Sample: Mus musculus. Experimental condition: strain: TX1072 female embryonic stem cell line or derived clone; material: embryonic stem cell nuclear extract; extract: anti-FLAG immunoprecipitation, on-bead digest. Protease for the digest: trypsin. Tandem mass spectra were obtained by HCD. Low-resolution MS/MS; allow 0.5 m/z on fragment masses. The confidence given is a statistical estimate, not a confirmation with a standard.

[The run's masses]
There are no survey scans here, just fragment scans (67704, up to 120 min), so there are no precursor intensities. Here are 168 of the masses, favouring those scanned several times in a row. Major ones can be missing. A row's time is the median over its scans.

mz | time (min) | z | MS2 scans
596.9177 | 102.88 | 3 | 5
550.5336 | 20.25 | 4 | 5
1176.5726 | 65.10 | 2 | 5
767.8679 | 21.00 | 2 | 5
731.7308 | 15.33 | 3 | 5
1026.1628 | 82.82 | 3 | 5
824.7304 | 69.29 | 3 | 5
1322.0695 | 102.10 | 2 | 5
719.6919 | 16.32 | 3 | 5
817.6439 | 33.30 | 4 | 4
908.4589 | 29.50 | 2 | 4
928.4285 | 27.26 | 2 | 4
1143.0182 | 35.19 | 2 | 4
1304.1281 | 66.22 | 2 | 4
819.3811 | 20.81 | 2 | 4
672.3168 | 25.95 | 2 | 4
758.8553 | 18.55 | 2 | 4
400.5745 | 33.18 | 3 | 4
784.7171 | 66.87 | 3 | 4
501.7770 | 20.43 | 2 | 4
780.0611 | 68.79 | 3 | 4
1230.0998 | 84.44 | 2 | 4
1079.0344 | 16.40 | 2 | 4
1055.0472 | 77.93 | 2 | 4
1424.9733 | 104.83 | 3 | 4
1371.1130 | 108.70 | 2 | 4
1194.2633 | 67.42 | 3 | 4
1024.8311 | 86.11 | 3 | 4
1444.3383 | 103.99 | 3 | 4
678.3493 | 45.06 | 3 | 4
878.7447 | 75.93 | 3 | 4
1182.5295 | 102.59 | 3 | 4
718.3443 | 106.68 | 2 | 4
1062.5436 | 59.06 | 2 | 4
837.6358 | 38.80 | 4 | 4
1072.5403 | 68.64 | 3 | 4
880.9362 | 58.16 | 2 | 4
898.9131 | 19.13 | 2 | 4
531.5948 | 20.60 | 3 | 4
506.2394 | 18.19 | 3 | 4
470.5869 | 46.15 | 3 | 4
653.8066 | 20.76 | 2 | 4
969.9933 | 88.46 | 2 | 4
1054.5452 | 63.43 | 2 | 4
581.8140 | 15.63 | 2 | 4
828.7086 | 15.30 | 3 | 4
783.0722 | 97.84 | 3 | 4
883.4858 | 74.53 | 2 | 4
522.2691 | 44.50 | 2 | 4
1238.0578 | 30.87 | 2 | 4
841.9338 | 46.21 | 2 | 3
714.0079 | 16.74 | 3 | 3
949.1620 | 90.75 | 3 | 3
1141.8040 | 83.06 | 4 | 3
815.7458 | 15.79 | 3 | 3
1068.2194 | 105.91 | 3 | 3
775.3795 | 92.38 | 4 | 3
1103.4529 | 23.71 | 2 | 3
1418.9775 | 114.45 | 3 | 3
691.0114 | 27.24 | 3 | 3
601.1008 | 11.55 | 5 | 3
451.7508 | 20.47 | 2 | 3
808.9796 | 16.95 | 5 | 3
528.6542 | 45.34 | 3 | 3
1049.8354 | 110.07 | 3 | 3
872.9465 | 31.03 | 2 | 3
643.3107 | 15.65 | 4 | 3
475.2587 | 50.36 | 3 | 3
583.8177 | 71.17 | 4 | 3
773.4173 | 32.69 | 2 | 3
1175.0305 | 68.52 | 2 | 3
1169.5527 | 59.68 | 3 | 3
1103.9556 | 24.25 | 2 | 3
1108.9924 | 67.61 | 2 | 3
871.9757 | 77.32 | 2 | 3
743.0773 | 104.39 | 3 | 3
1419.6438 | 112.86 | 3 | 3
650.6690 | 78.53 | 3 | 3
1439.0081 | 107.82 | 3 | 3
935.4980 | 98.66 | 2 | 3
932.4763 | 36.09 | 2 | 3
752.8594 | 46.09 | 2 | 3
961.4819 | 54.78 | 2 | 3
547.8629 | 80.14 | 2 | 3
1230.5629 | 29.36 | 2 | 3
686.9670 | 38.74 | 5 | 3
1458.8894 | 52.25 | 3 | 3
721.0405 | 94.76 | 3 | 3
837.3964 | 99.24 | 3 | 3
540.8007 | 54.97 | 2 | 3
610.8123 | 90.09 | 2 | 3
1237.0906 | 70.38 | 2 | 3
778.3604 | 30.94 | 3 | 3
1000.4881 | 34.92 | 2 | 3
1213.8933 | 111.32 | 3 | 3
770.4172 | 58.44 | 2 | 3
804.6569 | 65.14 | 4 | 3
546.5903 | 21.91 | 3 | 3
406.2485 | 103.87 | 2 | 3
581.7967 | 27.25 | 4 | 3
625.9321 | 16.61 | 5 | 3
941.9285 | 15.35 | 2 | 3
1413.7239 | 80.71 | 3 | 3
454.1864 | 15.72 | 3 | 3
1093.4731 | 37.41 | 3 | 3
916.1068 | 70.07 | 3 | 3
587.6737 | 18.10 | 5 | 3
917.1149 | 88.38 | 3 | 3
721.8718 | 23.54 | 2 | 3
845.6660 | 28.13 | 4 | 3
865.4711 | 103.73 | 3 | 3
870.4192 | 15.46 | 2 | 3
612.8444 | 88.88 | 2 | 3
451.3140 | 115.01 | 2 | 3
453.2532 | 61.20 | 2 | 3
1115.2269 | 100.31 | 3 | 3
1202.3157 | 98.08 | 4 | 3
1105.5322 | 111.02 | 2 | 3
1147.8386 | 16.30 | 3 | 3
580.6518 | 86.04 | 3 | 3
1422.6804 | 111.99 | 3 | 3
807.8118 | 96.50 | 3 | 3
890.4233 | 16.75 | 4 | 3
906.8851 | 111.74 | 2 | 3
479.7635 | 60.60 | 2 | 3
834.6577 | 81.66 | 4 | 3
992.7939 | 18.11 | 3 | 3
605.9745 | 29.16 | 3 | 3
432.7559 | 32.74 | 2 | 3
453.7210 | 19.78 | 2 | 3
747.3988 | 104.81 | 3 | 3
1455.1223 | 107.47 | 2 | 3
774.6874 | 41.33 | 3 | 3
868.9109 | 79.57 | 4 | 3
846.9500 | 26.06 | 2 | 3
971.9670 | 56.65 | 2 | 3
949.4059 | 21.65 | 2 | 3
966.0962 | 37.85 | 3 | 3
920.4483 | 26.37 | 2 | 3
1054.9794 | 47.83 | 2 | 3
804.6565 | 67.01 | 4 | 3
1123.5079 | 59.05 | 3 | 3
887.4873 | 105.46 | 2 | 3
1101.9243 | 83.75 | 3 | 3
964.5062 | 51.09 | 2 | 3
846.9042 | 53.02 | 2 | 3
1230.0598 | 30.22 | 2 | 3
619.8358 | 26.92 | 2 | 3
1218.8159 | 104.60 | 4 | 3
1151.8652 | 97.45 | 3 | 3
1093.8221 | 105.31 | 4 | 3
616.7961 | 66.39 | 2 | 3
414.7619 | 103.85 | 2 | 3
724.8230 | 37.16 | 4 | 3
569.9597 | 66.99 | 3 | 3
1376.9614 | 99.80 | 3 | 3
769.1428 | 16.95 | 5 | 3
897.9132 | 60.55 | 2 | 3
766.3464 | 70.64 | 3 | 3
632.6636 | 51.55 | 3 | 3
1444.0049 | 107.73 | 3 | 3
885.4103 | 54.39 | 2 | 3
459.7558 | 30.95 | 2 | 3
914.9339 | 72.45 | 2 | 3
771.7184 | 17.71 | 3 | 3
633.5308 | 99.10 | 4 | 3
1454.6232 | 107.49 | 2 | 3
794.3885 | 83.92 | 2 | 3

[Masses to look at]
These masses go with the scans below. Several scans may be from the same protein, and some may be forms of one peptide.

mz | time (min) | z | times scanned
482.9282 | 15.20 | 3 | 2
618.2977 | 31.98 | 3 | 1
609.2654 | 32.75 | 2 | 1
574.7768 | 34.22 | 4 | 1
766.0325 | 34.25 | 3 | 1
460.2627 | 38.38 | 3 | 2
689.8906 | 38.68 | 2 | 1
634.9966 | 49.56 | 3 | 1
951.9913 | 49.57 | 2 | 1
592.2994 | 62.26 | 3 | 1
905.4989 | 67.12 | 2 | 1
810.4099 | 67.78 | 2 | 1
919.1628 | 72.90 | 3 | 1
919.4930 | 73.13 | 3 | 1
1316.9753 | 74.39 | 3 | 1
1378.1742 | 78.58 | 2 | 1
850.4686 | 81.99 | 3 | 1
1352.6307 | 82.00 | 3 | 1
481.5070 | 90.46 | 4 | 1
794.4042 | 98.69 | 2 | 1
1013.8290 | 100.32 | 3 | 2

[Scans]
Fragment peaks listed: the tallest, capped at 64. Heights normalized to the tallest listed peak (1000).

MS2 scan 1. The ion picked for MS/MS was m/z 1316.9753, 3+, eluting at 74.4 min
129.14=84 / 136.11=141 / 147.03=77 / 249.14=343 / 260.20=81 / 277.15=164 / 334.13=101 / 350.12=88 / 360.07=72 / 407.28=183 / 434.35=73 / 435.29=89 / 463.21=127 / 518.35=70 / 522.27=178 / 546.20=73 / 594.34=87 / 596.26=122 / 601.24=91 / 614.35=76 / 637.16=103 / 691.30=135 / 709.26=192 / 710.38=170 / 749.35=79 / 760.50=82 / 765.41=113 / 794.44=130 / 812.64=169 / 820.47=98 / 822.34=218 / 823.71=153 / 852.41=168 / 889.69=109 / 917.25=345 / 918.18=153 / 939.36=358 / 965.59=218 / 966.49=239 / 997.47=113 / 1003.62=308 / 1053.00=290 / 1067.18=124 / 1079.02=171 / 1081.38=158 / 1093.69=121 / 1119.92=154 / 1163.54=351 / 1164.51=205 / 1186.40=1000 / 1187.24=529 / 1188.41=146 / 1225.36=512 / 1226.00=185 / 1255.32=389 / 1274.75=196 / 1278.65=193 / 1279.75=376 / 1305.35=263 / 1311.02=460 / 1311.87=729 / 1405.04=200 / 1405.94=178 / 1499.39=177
Call: IYGEMDIMSTATQHPAVVGDSVSETQHVLSKDDFLK (near certain)
Peak labels:
- y22++, 1186.40
- y34+++, 1225.36
- y35+++, 1279.75
- y16++, 917.25
- a2+, 249.14
- y19++, 1053.00
- y8+, 965.59
- b7+, 822.34
- y26++, 1405.04
- b6+, 709.26
- y3+, 407.28
- y4+, 522.27
- y7+, 852.41
- b2+, 277.15
- imm. Y, 136.11
- b6-H2O+, 691.30
- b4+, 463.21
- y6+, 765.41
- y5+, 637.16
- b3+, 334.13
- y10++, 601.24
- b5+, 594.34
- y1-H2O+, 129.14
- y2+, 260.20
- y1+, 147.03

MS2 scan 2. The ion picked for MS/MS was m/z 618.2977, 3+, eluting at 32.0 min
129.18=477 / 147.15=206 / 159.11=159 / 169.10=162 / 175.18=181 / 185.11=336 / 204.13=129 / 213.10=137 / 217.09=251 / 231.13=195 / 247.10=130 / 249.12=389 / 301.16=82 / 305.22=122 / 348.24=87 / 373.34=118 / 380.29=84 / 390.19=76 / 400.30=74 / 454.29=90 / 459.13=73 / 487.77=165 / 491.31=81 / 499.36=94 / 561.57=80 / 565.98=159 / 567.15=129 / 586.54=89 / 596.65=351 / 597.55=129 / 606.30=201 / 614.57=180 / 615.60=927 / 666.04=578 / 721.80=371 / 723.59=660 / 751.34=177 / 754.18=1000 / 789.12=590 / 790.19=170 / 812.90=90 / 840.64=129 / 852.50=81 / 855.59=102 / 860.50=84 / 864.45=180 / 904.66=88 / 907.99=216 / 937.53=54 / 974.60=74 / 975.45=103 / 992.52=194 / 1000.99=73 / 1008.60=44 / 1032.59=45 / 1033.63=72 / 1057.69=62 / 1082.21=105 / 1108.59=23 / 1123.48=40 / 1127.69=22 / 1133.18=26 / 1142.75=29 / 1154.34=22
Call: EFMDTPGERSPSTLTGK (near certain)
Peak labels:
- y12++, 615.60
- y14++, 723.59
- y15++, 789.12
- y13++, 666.04
- y1-H2O+, 129.18
- a2+, 249.12
- y1+, 147.15
- y6+, 606.30
- y2+, 204.13
- y3+, 305.22
- b8++, 454.29
- b3-H2O+, 390.19
- y4-H2O+, 400.30

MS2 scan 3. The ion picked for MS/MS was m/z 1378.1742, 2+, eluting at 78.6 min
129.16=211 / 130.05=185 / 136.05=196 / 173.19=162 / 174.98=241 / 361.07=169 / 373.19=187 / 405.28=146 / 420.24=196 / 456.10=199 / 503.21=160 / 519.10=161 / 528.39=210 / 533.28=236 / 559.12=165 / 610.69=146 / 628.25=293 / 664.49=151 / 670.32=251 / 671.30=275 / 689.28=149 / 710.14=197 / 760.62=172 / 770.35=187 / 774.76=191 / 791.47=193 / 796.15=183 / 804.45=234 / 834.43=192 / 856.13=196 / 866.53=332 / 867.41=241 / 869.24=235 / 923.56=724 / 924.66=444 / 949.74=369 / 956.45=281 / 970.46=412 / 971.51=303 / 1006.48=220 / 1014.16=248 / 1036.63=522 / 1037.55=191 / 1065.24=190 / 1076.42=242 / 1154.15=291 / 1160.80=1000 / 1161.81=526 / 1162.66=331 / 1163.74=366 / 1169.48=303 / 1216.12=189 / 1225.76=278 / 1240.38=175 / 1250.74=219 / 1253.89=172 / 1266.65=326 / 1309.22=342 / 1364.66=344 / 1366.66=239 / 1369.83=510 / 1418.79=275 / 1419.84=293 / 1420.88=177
Call: GASTDSGIDTTPCMPATILGPVHLTGSR (near certain)
Peak labels:
- y9+, 923.56
- y10+, 1036.63
- y9+ isotope, 924.66
- y8+, 866.53
- y14+ isotope, 1419.84
- b8-H2O+, 671.30
- y14+, 1418.79
- y6+, 670.32
- y5+, 533.28
- b9+, 804.45
- b11+, 1006.48
- y12+, 1250.74
- b2+, 129.16
- y14++, 710.14
- y4+, 420.24
- y10+ isotope, 1037.55
- b6+, 519.10
- b8+, 689.28

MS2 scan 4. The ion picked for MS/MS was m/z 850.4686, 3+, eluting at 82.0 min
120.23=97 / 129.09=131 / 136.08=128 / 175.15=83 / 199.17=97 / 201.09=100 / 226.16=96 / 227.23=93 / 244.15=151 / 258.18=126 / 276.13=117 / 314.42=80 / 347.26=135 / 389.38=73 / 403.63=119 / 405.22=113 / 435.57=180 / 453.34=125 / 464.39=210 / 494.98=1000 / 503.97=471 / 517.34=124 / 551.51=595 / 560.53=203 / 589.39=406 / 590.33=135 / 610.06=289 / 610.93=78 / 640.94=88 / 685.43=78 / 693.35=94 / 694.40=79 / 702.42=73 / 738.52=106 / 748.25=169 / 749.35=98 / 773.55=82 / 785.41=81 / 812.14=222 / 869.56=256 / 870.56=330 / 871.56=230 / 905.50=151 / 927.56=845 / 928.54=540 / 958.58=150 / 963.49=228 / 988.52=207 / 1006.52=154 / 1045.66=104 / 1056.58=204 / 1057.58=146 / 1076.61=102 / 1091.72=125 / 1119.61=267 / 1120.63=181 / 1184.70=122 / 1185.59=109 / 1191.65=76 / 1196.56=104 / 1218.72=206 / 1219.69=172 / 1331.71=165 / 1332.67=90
Call: RHIGNDIVTIVFQEPGALPFTPK (near certain)
Peak labels:
- b9-H2O++, 494.98
- y9+, 927.56
- b10-H2O++, 551.51
- y9+ isotope, 928.54
- b9++, 503.97
- y5+, 589.39
- b11++, 610.06
- b10+, 1119.61
- b14++, 812.14
- y9++ or b4+, 464.39
- b9-H2O+, 988.52
- b11+, 1218.72
- y10+, 1056.58
- b10++, 560.53
- b10+ isotope, 1120.63
- b11+ isotope, 1219.69
- y12+, 1331.71
- b9+, 1006.52
- y2+, 244.15
- b8+, 905.50
- y10+ isotope, 1057.58
- y5+ isotope, 590.33
- b6++, 347.26
- a1+ or y1-H2O+, 129.09
- b8++, 453.34
- y11+, 1184.70
- b7++, 403.63
- b2-H2O+, 276.13
- y11+ isotope, 1185.59
- b13-H2O++, 738.52
- imm. F, 120.23
- y2-H2O+, 226.16
- b6+, 693.35
- y12+ isotope, 1332.67
- y7+, 773.55
- y6-NH3+, 685.43
- b3-H2O+, 389.38
- y6+, 702.42

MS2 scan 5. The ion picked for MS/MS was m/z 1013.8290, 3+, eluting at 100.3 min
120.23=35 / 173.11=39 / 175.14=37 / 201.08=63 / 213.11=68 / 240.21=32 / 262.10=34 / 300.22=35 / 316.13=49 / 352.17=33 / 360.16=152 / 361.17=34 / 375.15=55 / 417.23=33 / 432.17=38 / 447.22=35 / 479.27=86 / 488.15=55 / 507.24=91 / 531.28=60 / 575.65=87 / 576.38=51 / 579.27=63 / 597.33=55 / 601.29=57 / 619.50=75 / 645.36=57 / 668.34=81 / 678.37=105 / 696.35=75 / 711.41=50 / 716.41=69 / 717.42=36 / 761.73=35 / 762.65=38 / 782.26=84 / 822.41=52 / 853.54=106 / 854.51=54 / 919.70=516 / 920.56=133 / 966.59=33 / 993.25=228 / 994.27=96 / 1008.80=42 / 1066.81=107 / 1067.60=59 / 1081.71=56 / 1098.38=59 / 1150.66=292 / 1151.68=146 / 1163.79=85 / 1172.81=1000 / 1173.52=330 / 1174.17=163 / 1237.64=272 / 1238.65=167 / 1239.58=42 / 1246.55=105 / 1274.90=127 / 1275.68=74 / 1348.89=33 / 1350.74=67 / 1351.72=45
Call: VTGSFGFPDFFPCDTAISPSLHAAAQISR (near certain)
Peak labels:
- y22++, 1172.81
- y18++, 919.70
- y11+, 1150.66
- y12+, 1237.64
- y19++, 993.25
- y12+ isotope, 1238.65
- y11+ isotope, 1151.68
- y24++, 1274.90
- y20++, 1066.81
- y8+, 853.54
- b7-H2O+, 678.37
- y23++, 1246.55
- y22-H2O++, 1163.79
- y22+++, 782.26
- a7+, 668.34
- b7+, 696.35
- y12++, 619.50
- y7+, 716.41
- y13+, 1350.74
- b2+, 201.08
- b6-H2O+, 531.28
- y6+, 645.36
- y3+, 375.15
- y8+ isotope, 854.51
- y13+ isotope, 1351.72
- y1+, 175.14
- y7+ isotope, 717.42
- imm. F, 120.23
- y2+, 262.10
- y9+, 966.59
- b3-H2O+, 240.21

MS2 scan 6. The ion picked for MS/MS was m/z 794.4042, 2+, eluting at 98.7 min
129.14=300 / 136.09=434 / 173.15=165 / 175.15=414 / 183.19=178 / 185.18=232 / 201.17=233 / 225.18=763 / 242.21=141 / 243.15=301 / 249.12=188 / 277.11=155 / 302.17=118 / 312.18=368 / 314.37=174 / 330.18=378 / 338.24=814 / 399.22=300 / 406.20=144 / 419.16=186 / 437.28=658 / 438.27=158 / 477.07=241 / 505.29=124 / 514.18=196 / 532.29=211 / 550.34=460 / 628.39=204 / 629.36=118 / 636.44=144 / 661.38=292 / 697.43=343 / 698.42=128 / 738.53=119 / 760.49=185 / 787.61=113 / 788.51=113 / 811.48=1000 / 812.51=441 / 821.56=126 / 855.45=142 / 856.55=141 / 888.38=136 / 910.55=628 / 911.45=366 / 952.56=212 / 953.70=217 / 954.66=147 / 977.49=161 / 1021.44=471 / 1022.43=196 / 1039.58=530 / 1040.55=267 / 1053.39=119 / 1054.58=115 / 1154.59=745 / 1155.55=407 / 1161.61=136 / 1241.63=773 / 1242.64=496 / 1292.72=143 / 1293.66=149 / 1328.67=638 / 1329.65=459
Call: SLYWKVMLDNYR (near certain)
Peak labels:
- y6+, 811.48
- y2+, 338.24
- y7+, 910.55
- b4+, 550.34
- y6+ isotope, 812.51
- imm. Y, 136.09
- y1+, 175.15
- y7+ isotope, 911.45
- b5-NH3+, 661.38
- b2+, 201.17
- b4-H2O+, 532.29
- b6-NH3+, 760.49
- b2-H2O+, 183.19
- a2+, 173.15
- y6++, 406.20

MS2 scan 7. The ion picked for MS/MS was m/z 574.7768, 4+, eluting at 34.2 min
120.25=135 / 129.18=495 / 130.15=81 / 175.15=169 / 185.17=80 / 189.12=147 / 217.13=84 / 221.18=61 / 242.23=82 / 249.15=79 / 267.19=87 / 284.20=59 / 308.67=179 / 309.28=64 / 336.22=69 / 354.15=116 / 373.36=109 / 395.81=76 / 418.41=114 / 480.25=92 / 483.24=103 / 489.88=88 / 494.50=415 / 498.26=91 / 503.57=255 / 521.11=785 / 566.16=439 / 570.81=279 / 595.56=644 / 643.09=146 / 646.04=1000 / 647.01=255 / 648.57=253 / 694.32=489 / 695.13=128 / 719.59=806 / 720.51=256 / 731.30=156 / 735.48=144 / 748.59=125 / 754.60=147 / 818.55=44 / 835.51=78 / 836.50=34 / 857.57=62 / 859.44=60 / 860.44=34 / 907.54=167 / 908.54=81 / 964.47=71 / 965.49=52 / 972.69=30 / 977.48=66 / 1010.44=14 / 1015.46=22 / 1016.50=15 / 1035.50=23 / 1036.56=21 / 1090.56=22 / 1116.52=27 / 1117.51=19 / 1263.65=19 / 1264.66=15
Call: SEHETFKFTSDLEEGRLDR (near certain)
Peak labels:
- y11++, 646.04
- y12++, 719.59
- y10++, 595.56
- y17+++, 694.32
- b5-H2O+, 566.16
- y8++, 494.50
- y16+++, 648.57
- y5++, 308.67
- y1+, 175.15
- y15++, 907.54
- b6+, 731.30
- a2+, 189.12
- imm. F, 120.25
- b3+, 354.15
- y6++, 373.36
- b4+, 483.24
- y12+++, 480.25
- b2+, 217.13
- b4++, 242.23
- b3-H2O+, 336.22
- b7+, 859.44
- b7+ isotope, 860.44
- b9-NH3+, 1090.56

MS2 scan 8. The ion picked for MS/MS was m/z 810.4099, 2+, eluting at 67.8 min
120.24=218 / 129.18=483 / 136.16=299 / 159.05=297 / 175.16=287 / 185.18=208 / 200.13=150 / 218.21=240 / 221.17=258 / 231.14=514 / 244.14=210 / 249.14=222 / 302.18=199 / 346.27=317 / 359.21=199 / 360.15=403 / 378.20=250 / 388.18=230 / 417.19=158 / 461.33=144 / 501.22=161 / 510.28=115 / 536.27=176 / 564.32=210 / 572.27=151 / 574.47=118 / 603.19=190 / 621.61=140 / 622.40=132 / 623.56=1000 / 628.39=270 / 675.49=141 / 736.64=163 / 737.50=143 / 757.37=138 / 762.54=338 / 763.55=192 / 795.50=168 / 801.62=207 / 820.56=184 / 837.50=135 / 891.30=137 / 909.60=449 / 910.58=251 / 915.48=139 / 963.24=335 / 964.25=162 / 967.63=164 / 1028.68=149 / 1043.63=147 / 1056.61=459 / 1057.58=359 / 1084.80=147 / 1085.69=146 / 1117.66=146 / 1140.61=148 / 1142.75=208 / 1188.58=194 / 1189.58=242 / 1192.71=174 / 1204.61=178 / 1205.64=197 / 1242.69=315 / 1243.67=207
Call: FTEWFFSTIDKKA (near certain)
Peak labels:
- b2-H2O+, 231.14
- y9+, 1056.61
- y8+, 909.60
- b3-H2O+, 360.15
- y9+ isotope, 1057.58
- y7+, 762.54
- y3+, 346.27
- y10+, 1242.69
- imm. W, 159.05
- a2+, 221.17
- y8+ isotope, 910.58
- b3+, 378.20
- y2+, 218.21
- b2+, 249.14
- b4+, 564.32
- y10+ isotope, 1243.67
- p-H2O++, 801.62
- y7+ isotope, 763.55
- a4+, 536.27
- y2-H2O+, 200.13
- y4+, 461.33
- y6+, 675.49
- y5+, 574.47

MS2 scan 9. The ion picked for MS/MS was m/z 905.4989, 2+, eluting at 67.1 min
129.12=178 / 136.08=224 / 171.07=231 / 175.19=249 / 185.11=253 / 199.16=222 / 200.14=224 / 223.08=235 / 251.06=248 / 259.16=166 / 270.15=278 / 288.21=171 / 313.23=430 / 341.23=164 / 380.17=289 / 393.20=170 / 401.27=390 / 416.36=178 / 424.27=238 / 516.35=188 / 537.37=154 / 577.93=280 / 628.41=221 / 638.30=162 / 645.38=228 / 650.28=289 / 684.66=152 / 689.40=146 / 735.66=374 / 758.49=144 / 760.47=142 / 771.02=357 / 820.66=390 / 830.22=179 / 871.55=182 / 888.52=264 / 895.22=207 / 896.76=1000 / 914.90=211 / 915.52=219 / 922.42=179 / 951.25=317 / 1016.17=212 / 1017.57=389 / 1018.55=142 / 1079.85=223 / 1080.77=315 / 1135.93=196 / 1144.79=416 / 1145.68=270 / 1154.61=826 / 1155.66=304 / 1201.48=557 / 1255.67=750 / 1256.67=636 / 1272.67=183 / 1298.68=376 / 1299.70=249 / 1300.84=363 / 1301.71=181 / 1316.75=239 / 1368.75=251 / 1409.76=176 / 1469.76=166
Call: VAVATLTHEQMIDLLR (near certain)
Peak labels:
- p-H2O++, 896.76
- y9+, 1154.61
- y10+, 1255.67
- y10+ isotope, 1256.67
- a4+, 313.23
- y3+, 401.27
- y14++, 820.66
- y8+, 1017.57
- y12++, 735.66
- y13++, 771.02
- y9+ isotope, 1155.66
- y9++, 577.93
- b3+, 270.15
- y7+, 888.52
- y11+, 1368.75
- y1+, 175.19
- b5-H2O+, 424.27
- b2+, 171.07
- a7+ or y10++, 628.41
- y4+, 516.35
- y7-NH3+, 871.55
- b9+, 922.42
- b13+, 1409.76
- y2+, 288.21
- y12+, 1469.76
- b4+, 341.23
- b6-H2O+, 537.37
- y6+, 760.47
- y8+ isotope, 1018.55

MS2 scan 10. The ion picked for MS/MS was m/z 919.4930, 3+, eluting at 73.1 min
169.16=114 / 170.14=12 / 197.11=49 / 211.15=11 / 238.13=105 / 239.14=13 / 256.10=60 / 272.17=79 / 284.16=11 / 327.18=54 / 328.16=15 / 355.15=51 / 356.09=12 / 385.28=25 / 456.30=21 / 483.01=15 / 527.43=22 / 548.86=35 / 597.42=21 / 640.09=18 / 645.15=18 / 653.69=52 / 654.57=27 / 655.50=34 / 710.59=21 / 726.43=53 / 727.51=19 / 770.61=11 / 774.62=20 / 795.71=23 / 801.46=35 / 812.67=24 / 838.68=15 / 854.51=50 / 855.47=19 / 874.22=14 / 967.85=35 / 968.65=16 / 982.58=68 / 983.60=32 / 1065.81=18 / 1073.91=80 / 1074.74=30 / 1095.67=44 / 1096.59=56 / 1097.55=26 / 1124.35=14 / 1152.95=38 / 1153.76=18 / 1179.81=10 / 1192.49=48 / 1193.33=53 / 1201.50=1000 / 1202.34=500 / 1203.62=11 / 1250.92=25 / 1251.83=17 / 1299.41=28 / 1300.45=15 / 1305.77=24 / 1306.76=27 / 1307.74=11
Call: ASPVPGTPDRLQCQPLLQQAQAAIPR isolated at M+1 (long shot); alternatively ASPVPGTPDRLQCQPLLQQ[Deamidated]AQAAIPR (long shot); alternatively ASPVPGTPDRLQCQPLLQ[Deamidated]QAQAAIPR (long shot); alternatively ASPVPGTPDRLQ[Deamidated]CQPLLQQAQAAIPR (long shot)
Peak labels (best match):
- y22++, 1201.50
- b4-H2O++, 169.16
- b3-H2O+, 238.13
- y19++, 1073.91
- y2+, 272.17
- y9+, 982.58
- b3+, 256.10
- a4+, 327.18
- y7+, 726.43
- b4+, 355.15
- y8+, 854.51
- y10+, 1095.67
- y17++, 967.85
- y6+, 655.50
- y9+ isotope, 983.60
- y24++, 1299.41
- y23++, 1250.92
- y3+, 385.28
- y12+, 1305.77
- y5+, 527.43
- y4+, 456.30
- y7+ isotope, 727.51
- y8+ isotope, 855.47
- b4+ isotope, 356.09

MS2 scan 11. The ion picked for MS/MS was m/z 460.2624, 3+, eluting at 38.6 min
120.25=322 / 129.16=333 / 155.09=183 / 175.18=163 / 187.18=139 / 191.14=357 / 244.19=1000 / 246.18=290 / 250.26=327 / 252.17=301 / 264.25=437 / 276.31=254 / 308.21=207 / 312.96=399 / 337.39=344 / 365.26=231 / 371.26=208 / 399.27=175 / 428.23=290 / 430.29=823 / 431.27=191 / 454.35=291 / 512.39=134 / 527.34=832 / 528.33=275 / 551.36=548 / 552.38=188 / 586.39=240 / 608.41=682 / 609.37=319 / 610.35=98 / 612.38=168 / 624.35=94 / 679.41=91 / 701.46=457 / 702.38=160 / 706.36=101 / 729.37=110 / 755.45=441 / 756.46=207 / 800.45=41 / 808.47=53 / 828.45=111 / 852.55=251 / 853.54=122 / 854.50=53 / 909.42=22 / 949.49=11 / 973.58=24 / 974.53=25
Call: SKDVPPFGPPIPK (near certain)
Peak labels:
- y2+, 244.19
- b5+, 527.34
- b4+, 430.29
- y6+, 608.41
- y5+, 551.36
- y7+, 755.45
- b5++, 264.25
- b6++, 312.96
- y1-H2O+, 129.16
- imm. F, 120.25
- y6+ isotope, 609.37
- y4+, 454.35
- b5+ isotope, 528.33
- y5++, 276.31
- y8+, 852.55
- y7+ isotope, 756.46
- b4+ isotope, 431.27
- y5+ isotope, 552.38
- y8+ isotope, 853.54
- b8+, 828.45
- b6+, 624.35
- a8+, 800.45
- y9+, 949.49

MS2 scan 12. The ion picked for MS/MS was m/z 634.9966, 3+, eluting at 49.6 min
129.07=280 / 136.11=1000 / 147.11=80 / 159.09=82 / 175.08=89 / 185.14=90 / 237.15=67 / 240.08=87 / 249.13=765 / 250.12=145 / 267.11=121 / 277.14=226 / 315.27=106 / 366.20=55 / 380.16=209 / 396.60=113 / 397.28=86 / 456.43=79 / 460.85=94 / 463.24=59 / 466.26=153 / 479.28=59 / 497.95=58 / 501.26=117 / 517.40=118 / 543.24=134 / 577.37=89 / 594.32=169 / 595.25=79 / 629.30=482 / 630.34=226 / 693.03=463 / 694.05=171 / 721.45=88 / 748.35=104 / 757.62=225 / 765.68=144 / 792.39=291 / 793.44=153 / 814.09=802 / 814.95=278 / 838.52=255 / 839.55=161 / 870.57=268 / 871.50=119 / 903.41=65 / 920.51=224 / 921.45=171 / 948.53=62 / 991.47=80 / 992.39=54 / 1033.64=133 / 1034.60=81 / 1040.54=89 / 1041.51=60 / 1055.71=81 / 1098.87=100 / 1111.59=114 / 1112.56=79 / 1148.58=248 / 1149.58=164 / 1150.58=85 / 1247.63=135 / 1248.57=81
Call: YIIEHVDLGAYYYRK (near certain)
Peak labels:
- imm. Y, 136.11
- y13++, 814.09
- a2+, 249.13
- y4+, 629.30
- y11++, 693.03
- y5+, 792.39
- y1-H2O+, 129.07
- y9+, 1148.58
- b2+, 277.14
- y4+ isotope, 630.34
- y12++, 757.62
- y7+, 920.51
- y9+ isotope, 1149.58
- y5+ isotope, 793.44
- y3+, 466.26
- y10+, 1247.63
- y13+++, 543.24
- y8+, 1033.64
- y8++, 517.40
- b4-H2O+, 501.26
- b10+, 1111.59
- y4++, 315.27
- y12-H2O++, 748.35
- y7++, 460.85
- b9+, 1040.54
- y10+ isotope, 1248.57
- y8+ isotope, 1034.60
- y1+, 147.11
- b10+ isotope, 1112.56
- y7-NH3+, 903.41
- b9+ isotope, 1041.51

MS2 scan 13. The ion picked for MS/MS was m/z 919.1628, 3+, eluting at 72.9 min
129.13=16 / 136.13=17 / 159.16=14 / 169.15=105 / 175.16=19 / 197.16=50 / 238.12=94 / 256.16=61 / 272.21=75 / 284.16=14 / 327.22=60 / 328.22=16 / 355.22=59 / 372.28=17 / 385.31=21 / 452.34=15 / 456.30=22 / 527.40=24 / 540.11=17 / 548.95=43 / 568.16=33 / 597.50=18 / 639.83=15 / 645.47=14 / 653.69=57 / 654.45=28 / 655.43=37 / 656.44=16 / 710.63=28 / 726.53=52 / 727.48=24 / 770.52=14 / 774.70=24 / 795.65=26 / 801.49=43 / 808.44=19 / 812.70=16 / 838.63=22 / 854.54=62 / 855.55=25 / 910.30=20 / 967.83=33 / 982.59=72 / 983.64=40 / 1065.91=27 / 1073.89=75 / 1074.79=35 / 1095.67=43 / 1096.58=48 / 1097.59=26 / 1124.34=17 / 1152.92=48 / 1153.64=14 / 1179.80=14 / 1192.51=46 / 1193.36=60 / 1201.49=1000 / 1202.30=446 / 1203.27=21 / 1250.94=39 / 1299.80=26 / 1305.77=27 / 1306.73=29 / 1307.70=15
Call: ASPVPGTPDRLQCQPLLQQAQAAIPR (near certain)
Peak labels:
- y22++, 1201.49
- b4-H2O++, 169.15
- b3-H2O+, 238.12
- y19++, 1073.89
- y2+, 272.21
- y9+, 982.59
- y8+, 854.54
- b3+, 256.16
- a4+, 327.22
- b4+, 355.22
- y7+, 726.53
- y21++, 1152.92
- y10+, 1095.67
- y9+ isotope, 983.64
- y23++, 1250.94
- y6+, 655.43
- y17++, 967.83
- y12+, 1305.77
- y8+ isotope, 855.55
- y7+ isotope, 727.48
- y5+, 527.40
- y4+, 456.30
- y3+, 385.31
- y1+, 175.16
- y6+ isotope, 656.44
- b2+, 159.16

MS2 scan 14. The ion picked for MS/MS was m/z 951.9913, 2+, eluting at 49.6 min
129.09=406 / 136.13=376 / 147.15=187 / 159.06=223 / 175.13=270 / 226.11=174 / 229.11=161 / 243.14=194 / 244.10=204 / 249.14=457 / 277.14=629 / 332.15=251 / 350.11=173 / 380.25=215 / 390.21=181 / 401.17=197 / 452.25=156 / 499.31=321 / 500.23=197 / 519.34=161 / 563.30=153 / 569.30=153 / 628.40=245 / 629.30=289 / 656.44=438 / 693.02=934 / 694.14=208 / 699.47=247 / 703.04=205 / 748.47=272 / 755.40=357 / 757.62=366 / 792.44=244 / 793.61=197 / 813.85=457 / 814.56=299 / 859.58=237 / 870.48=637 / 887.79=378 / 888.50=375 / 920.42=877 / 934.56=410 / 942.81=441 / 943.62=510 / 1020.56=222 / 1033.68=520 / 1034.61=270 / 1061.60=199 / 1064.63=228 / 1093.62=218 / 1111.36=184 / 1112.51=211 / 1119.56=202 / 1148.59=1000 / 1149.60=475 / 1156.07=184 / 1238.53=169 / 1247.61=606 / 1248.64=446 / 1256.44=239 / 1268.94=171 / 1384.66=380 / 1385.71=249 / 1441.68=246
Same neutral mass as scan 12, at another charge and at about the same time. The peaks in common include that scan's y5+, y7+, y8+, y9+, y10+, y11++, y12++ and y13++.
Call: YIIEHVDLGAYYYRK (near certain)
Peak labels:
- y9+, 1148.59
- y11++, 693.02
- y7+, 920.42
- b7+ or y14++, 870.48
- b2+, 277.14
- y10+, 1247.61
- y8+, 1033.68
- y9+ isotope, 1149.60
- y13++, 813.85
- a2+, 249.14
- y10+ isotope, 1248.64
- p-H2O++, 942.81
- b5+, 656.44
- y1-H2O+, 129.09
- y11+, 1384.66
- y12++, 757.62
- b6+, 755.40
- y4+, 629.30
- y12-H2O++, 748.47
- y8+ isotope, 1034.61
- y11+ isotope, 1385.71
- a5+, 628.40
- y5+, 792.44
- b10-H2O+, 1093.62
- y1+, 147.15
- b3+, 390.21
- b4+, 519.34

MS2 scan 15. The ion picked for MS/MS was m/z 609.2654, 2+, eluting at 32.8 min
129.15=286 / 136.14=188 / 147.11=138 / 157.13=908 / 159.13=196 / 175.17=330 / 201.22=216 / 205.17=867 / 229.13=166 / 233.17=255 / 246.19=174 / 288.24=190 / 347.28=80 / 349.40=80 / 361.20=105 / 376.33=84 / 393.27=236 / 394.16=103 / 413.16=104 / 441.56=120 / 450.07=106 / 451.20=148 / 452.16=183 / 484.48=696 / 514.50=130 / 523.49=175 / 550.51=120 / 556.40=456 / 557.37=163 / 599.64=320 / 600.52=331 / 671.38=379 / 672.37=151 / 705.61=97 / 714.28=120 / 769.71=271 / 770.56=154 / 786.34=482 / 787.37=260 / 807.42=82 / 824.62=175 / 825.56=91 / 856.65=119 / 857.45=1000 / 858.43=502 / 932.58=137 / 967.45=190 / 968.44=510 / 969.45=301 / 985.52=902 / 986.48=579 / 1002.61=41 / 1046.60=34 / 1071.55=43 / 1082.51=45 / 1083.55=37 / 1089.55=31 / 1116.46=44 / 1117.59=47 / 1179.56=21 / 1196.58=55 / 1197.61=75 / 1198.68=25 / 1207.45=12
Call: TMQADDYFAR (near certain)
Peak labels:
- y7+, 857.45
- y1-H2O+, 157.13
- y8+, 985.52
- a2+, 205.17
- y8+ isotope, 986.48
- y8-NH3+, 968.44
- y7+ isotope, 858.43
- y6+, 786.34
- y4+, 556.40
- y5+, 671.38
- p-H2O++, 600.52
- y1+, 175.17
- y8-NH3+ isotope, 969.45
- y6+ isotope, 787.37
- b2+, 233.17
- y3+, 393.27
- y8-H2O+, 967.45
- imm. Y, 136.14
- y2+, 246.19
- y2-NH3+, 229.13
- y4+ isotope, 557.37
- y5+ isotope, 672.37
- b3+, 361.20
- y3-NH3+, 376.33
- b7-H2O+, 807.42
- y9+, 1116.46

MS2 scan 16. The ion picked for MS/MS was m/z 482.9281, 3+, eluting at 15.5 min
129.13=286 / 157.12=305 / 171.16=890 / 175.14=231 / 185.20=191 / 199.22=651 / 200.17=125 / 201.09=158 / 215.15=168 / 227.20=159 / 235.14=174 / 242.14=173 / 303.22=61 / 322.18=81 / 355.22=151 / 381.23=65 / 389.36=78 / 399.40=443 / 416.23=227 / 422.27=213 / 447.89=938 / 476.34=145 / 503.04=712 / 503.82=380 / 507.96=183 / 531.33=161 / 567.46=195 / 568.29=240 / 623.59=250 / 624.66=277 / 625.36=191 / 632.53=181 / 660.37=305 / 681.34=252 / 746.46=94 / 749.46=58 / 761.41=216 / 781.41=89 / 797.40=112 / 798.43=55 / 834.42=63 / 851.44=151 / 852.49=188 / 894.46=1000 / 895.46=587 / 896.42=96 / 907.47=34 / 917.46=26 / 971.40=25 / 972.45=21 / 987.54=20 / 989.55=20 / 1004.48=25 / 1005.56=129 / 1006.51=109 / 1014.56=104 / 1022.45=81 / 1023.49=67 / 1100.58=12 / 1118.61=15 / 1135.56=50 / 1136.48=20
Call: VVIIQPHEDGSPR (near certain)
Peak labels:
- y8+, 894.46
- y8++, 447.89
- a2+, 171.16
- b2+, 199.22
- y8+ isotope, 895.46
- y7++, 399.40
- y1-H2O+, 157.12
- y6+, 660.37
- y10++, 568.29
- y1+, 175.14
- y4+, 416.23
- y5+, 531.33
- y7+, 797.40
- b9-NH3+, 1014.56
- y9+, 1022.45
- y9+ isotope, 1023.49
- y7+ isotope, 798.43
- y10+, 1135.56
- y9-H2O+, 1004.48
- y10+ isotope, 1136.48

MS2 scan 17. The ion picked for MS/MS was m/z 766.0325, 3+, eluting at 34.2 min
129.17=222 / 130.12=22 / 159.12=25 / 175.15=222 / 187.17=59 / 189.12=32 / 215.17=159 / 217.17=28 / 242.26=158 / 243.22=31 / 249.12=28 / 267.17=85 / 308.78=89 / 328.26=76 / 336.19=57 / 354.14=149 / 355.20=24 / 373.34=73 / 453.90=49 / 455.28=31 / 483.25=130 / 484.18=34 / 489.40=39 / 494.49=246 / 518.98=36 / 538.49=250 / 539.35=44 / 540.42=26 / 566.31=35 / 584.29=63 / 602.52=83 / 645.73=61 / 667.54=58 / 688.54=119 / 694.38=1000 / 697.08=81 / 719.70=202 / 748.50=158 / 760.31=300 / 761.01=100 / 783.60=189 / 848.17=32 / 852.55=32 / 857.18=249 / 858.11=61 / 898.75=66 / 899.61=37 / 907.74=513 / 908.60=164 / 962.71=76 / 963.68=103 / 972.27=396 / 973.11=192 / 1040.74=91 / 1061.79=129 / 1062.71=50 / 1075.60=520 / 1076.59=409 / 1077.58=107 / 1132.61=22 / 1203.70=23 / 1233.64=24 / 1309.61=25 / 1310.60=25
Same neutral mass as scan 7, in a different charge state and at about the same time. The peaks in common include scan 7's b4++, y1+, y5++, y6++, y8++, y12++, y15++ and y17+++.
Call: SEHETFKFTSDLEEGRLDR (near certain)
Peak labels:
- y17+++, 694.38
- y15++, 907.74
- y16++, 972.27
- p-H2O+++, 760.31
- y14++, 857.18
- y8++, 494.49
- y1+, 175.15
- y12++, 719.70
- y13++, 783.60
- b4++, 242.26
- b3+, 354.14
- b4+, 483.25
- b18++, 1061.79
- y17++, 1040.74
- y5++, 308.78
- y6++, 373.34
- b5+, 584.29
- b3-H2O+, 336.19
- b4+ isotope, 484.18
- a2+, 189.12
- b2+, 217.17
- b11+, 1309.61
- b11+ isotope, 1310.60
- b3+ isotope, 355.20

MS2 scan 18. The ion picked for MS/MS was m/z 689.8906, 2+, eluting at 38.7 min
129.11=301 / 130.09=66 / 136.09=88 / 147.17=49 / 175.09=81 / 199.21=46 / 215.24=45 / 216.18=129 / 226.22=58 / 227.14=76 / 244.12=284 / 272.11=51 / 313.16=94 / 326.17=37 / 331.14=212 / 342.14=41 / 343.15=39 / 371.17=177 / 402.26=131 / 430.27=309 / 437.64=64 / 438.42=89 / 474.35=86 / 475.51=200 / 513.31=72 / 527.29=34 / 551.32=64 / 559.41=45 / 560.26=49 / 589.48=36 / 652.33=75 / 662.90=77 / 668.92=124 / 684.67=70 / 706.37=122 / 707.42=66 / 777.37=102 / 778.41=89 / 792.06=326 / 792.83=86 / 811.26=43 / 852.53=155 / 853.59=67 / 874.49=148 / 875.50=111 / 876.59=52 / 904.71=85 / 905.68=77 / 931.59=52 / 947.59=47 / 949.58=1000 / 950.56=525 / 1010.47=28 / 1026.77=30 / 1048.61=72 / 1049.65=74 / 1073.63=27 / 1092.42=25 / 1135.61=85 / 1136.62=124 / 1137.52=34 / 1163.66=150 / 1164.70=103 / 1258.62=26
Same neutral mass as scan 11, at another charge and at about the same time. The peaks in common include scan 11's b4+, b5+, y2+, y5+, y8+ and y9+.
Call: SKDVPPFGPPIPK (near certain)
Peak labels:
- y9+, 949.58
- y9+ isotope, 950.56
- b4+, 430.27
- y1-H2O+, 129.11
- y2+, 244.12
- b3+, 331.14
- y9++, 475.51
- y8+, 852.53
- y11+, 1163.66
- a4+, 402.26
- b2+, 216.18
- y11+ isotope, 1164.70
- b3-H2O+, 313.16
- b11+, 1135.61
- y2-NH3+, 227.14
- y10+, 1048.61
- y8+ isotope, 853.59
- y5+, 551.32
- y2-H2O+, 226.22
- y9-H2O+, 931.59
- y1+, 147.17
- b2-NH3+, 199.21
- b5+, 527.29

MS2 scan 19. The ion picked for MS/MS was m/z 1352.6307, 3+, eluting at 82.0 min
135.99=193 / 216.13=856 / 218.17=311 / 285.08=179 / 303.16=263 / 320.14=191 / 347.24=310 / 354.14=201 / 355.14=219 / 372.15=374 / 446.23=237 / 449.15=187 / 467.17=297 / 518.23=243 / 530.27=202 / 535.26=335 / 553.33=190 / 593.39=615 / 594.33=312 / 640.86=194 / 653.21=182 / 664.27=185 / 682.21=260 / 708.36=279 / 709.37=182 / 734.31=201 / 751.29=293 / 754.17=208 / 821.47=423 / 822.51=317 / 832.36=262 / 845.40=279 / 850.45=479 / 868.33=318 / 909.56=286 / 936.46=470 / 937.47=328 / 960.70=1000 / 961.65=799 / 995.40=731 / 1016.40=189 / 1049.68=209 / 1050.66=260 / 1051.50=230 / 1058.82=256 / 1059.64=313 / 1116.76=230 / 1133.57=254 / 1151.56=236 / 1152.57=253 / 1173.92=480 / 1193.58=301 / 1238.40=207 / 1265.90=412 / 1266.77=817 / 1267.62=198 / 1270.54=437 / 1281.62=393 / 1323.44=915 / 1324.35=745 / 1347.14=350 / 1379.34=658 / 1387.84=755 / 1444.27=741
Call: SQSSYESVTSIIQNGQNDQGDRQPEEQ[Deamidated]LDLDFVEAK (long shot); alternatively SQSSYESVTSIIQNGQNDQGDRQ[Deamidated]PEEQLDLDFVEAK (long shot); alternatively SQSSYESVTSIIQN[Deamidated]GQNDQGDRQPEEQLDLDFVEAK (long shot)
Peak labels (best match):
- y23++, 1323.44
- b2+, 216.13
- y22++, 1266.77
- y24++, 1387.84
- y25++, 1444.27
- y5+, 593.39
- y20++, 1173.92
- y8+, 936.46
- y7+, 821.47
- b4-H2O+, 372.15
- b5-H2O+, 535.26
- y8+ isotope, 937.47
- b8+, 868.33
- y18++, 1059.64
- y5+ isotope, 594.33
- y2+, 218.17
- y3+, 347.24
- b7-H2O+, 751.29
- y15++, 909.56
- y6+, 708.36
- b3+, 303.16
- b6+, 682.21
- y18-H2O++, 1050.66
- b11-NH3+, 1152.57
- y4+, 446.23
- b11-H2O+, 1151.56
- y9+, 1049.68
- y21++, 1238.40
- imm. Y, 135.99
- b5+, 553.33
- b6-H2O+, 664.27
- b3-H2O+, 285.08

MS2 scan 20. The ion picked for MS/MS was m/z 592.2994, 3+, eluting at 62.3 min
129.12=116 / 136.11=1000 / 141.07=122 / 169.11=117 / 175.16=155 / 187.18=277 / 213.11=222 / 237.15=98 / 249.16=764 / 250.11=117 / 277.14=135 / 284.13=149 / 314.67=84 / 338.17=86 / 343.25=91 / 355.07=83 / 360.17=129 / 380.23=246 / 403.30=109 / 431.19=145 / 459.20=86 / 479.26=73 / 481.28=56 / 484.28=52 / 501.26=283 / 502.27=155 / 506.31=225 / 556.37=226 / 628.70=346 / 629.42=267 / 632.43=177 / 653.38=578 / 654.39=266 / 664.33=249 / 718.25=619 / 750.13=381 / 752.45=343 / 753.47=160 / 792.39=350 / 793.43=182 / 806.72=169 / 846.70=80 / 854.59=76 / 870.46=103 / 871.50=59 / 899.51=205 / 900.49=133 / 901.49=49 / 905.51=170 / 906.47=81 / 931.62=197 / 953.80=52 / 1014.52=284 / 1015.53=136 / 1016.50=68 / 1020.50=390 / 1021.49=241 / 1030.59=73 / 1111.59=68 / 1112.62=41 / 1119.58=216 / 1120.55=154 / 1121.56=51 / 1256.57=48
Relative to scan 12, the neutral mass is about 128.09 Da lighter. The peaks in common include that scan's b2+ and b10+. Shifted by that mass: that scan's y3+ to 338.17 (y2+ here), y4+ to 501.26 (y3+ here), y5+ to 664.33 (y4+ here), y7+ to 792.39 (y6+ here), y8+ to 905.51 (y7+ here).
Call: YIIEHVDLGAYYYR (near certain)
Peak labels:
- imm. Y, 136.11
- a2+, 249.16
- y8+, 1020.50
- y12++, 750.13
- y6+, 792.39
- y10++, 628.70
- y3+, 501.26
- y4+, 664.33
- y8+ isotope, 1021.49
- b10++, 556.37
- y9+, 1119.58
- y6+ isotope, 793.43
- y7+, 905.51
- y13++, 806.72
- y1+, 175.16
- y9+ isotope, 1120.55
- b2+, 277.14
- b7+, 870.46
- y2+, 338.17
- y7+ isotope, 906.47
- b10+, 1111.59
- b7+ isotope, 871.50
- y3-NH3+, 484.28
- b10+ isotope, 1112.62

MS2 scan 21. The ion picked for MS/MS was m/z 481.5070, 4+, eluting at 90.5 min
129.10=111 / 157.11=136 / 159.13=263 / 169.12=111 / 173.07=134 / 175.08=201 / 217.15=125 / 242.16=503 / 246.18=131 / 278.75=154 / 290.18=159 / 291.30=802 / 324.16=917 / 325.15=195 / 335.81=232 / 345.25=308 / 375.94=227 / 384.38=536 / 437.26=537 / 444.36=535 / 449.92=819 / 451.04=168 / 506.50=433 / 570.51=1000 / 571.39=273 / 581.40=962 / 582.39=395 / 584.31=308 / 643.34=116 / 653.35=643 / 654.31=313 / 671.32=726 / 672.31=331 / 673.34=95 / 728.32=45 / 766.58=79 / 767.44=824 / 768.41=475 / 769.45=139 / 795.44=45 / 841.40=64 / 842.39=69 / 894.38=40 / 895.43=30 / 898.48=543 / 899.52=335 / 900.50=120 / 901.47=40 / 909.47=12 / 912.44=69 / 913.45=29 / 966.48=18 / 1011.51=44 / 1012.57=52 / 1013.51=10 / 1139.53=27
Call: DAHLFSIGAIMWHVVAR (near certain)
Peak labels:
- y10++, 570.51
- y5+, 581.40
- b3+, 324.16
- y6+, 767.44
- y7++, 449.92
- y5++, 291.30
- b6+, 671.32
- b6-H2O+, 653.35
- y7+, 898.48
- b4+, 437.26
- y6++, 384.38
- y4+, 444.36
- y6+ isotope, 768.41
- y8++, 506.50
- y5+ isotope, 582.39
- y7+ isotope, 899.52
- b6+ isotope, 672.31
- b6-H2O+ isotope, 654.31
- y3+, 345.25
- b5+, 584.31
- imm. W, 159.13
- y1+, 175.08
- y1-H2O+, 157.11
- y3++, 173.07
- y2+, 246.18
- a6+, 643.34
- b2-H2O+, 169.12
- b9+, 912.44
- b8+, 841.40
- y8+, 1011.51
- b9-H2O+, 894.38
- b9+ isotope, 913.45
- y10+, 1139.53

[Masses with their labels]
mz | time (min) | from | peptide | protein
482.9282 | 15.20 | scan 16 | VVIIQPHEDGSPR | Sipa1l2
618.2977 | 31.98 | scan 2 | EFMDTPGERSPSTLTGK | Sipa1l2
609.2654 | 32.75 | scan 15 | TMQADDYFAR | Sipa1l2
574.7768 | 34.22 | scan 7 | SEHETFKFTSDLEEGRLDR | Sipa1l2
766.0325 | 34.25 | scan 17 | SEHETFKFTSDLEEGRLDR | Sipa1l2
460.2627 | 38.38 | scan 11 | SKDVPPFGPPIPK | Sipa1l2
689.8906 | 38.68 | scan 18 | SKDVPPFGPPIPK | Sipa1l2
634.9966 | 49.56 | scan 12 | YIIEHVDLGAYYYRK | Sipa1l2
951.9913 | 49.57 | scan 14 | YIIEHVDLGAYYYRK | Sipa1l2
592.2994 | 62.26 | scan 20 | YIIEHVDLGAYYYR | Sipa1l2
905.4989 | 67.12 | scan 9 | VAVATLTHEQMIDLLR | Sipa1l2
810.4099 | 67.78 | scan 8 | FTEWFFSTIDKKA | Sipa1l2
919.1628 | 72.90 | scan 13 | ASPVPGTPDRLQCQPLLQQAQAAIPR | Sipa1l2
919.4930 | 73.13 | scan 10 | ASPVPGTPDRLQCQPLLQQAQAAIPR isolated at M+1 (only a guess) | Sipa1l2, if the peptide is right
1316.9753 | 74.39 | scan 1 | IYGEMDIMSTATQHPAVVGDSVSETQHVLSKDDFLK | Sipa1l2
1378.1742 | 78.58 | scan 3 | GASTDSGIDTTPCMPATILGPVHLTGSR | Sipa1l2
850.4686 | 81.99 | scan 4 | RHIGNDIVTIVFQEPGALPFTPK | Sipa1l2
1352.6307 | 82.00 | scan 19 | SQSSYESVTSIIQNGQNDQGDRQPEEQ[Deamidated]LDLDFVEAK (only a guess) | Sipa1l2, if the peptide is right
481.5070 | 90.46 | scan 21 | DAHLFSIGAIMWHVVAR | Sipa1l2
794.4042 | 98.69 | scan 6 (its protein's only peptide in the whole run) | SLYWKVMLDNYR | Zfp28 (rests on one peptide)
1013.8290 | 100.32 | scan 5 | VTGSFGFPDFFPCDTAISPSLHAAAQISR | Sipa1l2

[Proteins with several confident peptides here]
- Scans 1, 2, 3, 4, 5, 7, 8, 9, 11, 12, 13, 14, 15, 16, 17, 18, 20 and 21: 15 peptides of Signal-induced proliferation-associated 1-like protein 2 (Sipa1l2, Q80TE4). These scans cover residues 27-36, 225-253, 301-319, 476-490, 701-723, 755-767, 847-863, 998-1013, 1020-1032, 1081-1106, 1261-1288, 1420-1455, 1641-1657 and 1710-1722 of its 1722 residues. Scans 10 and 19 may belong here too.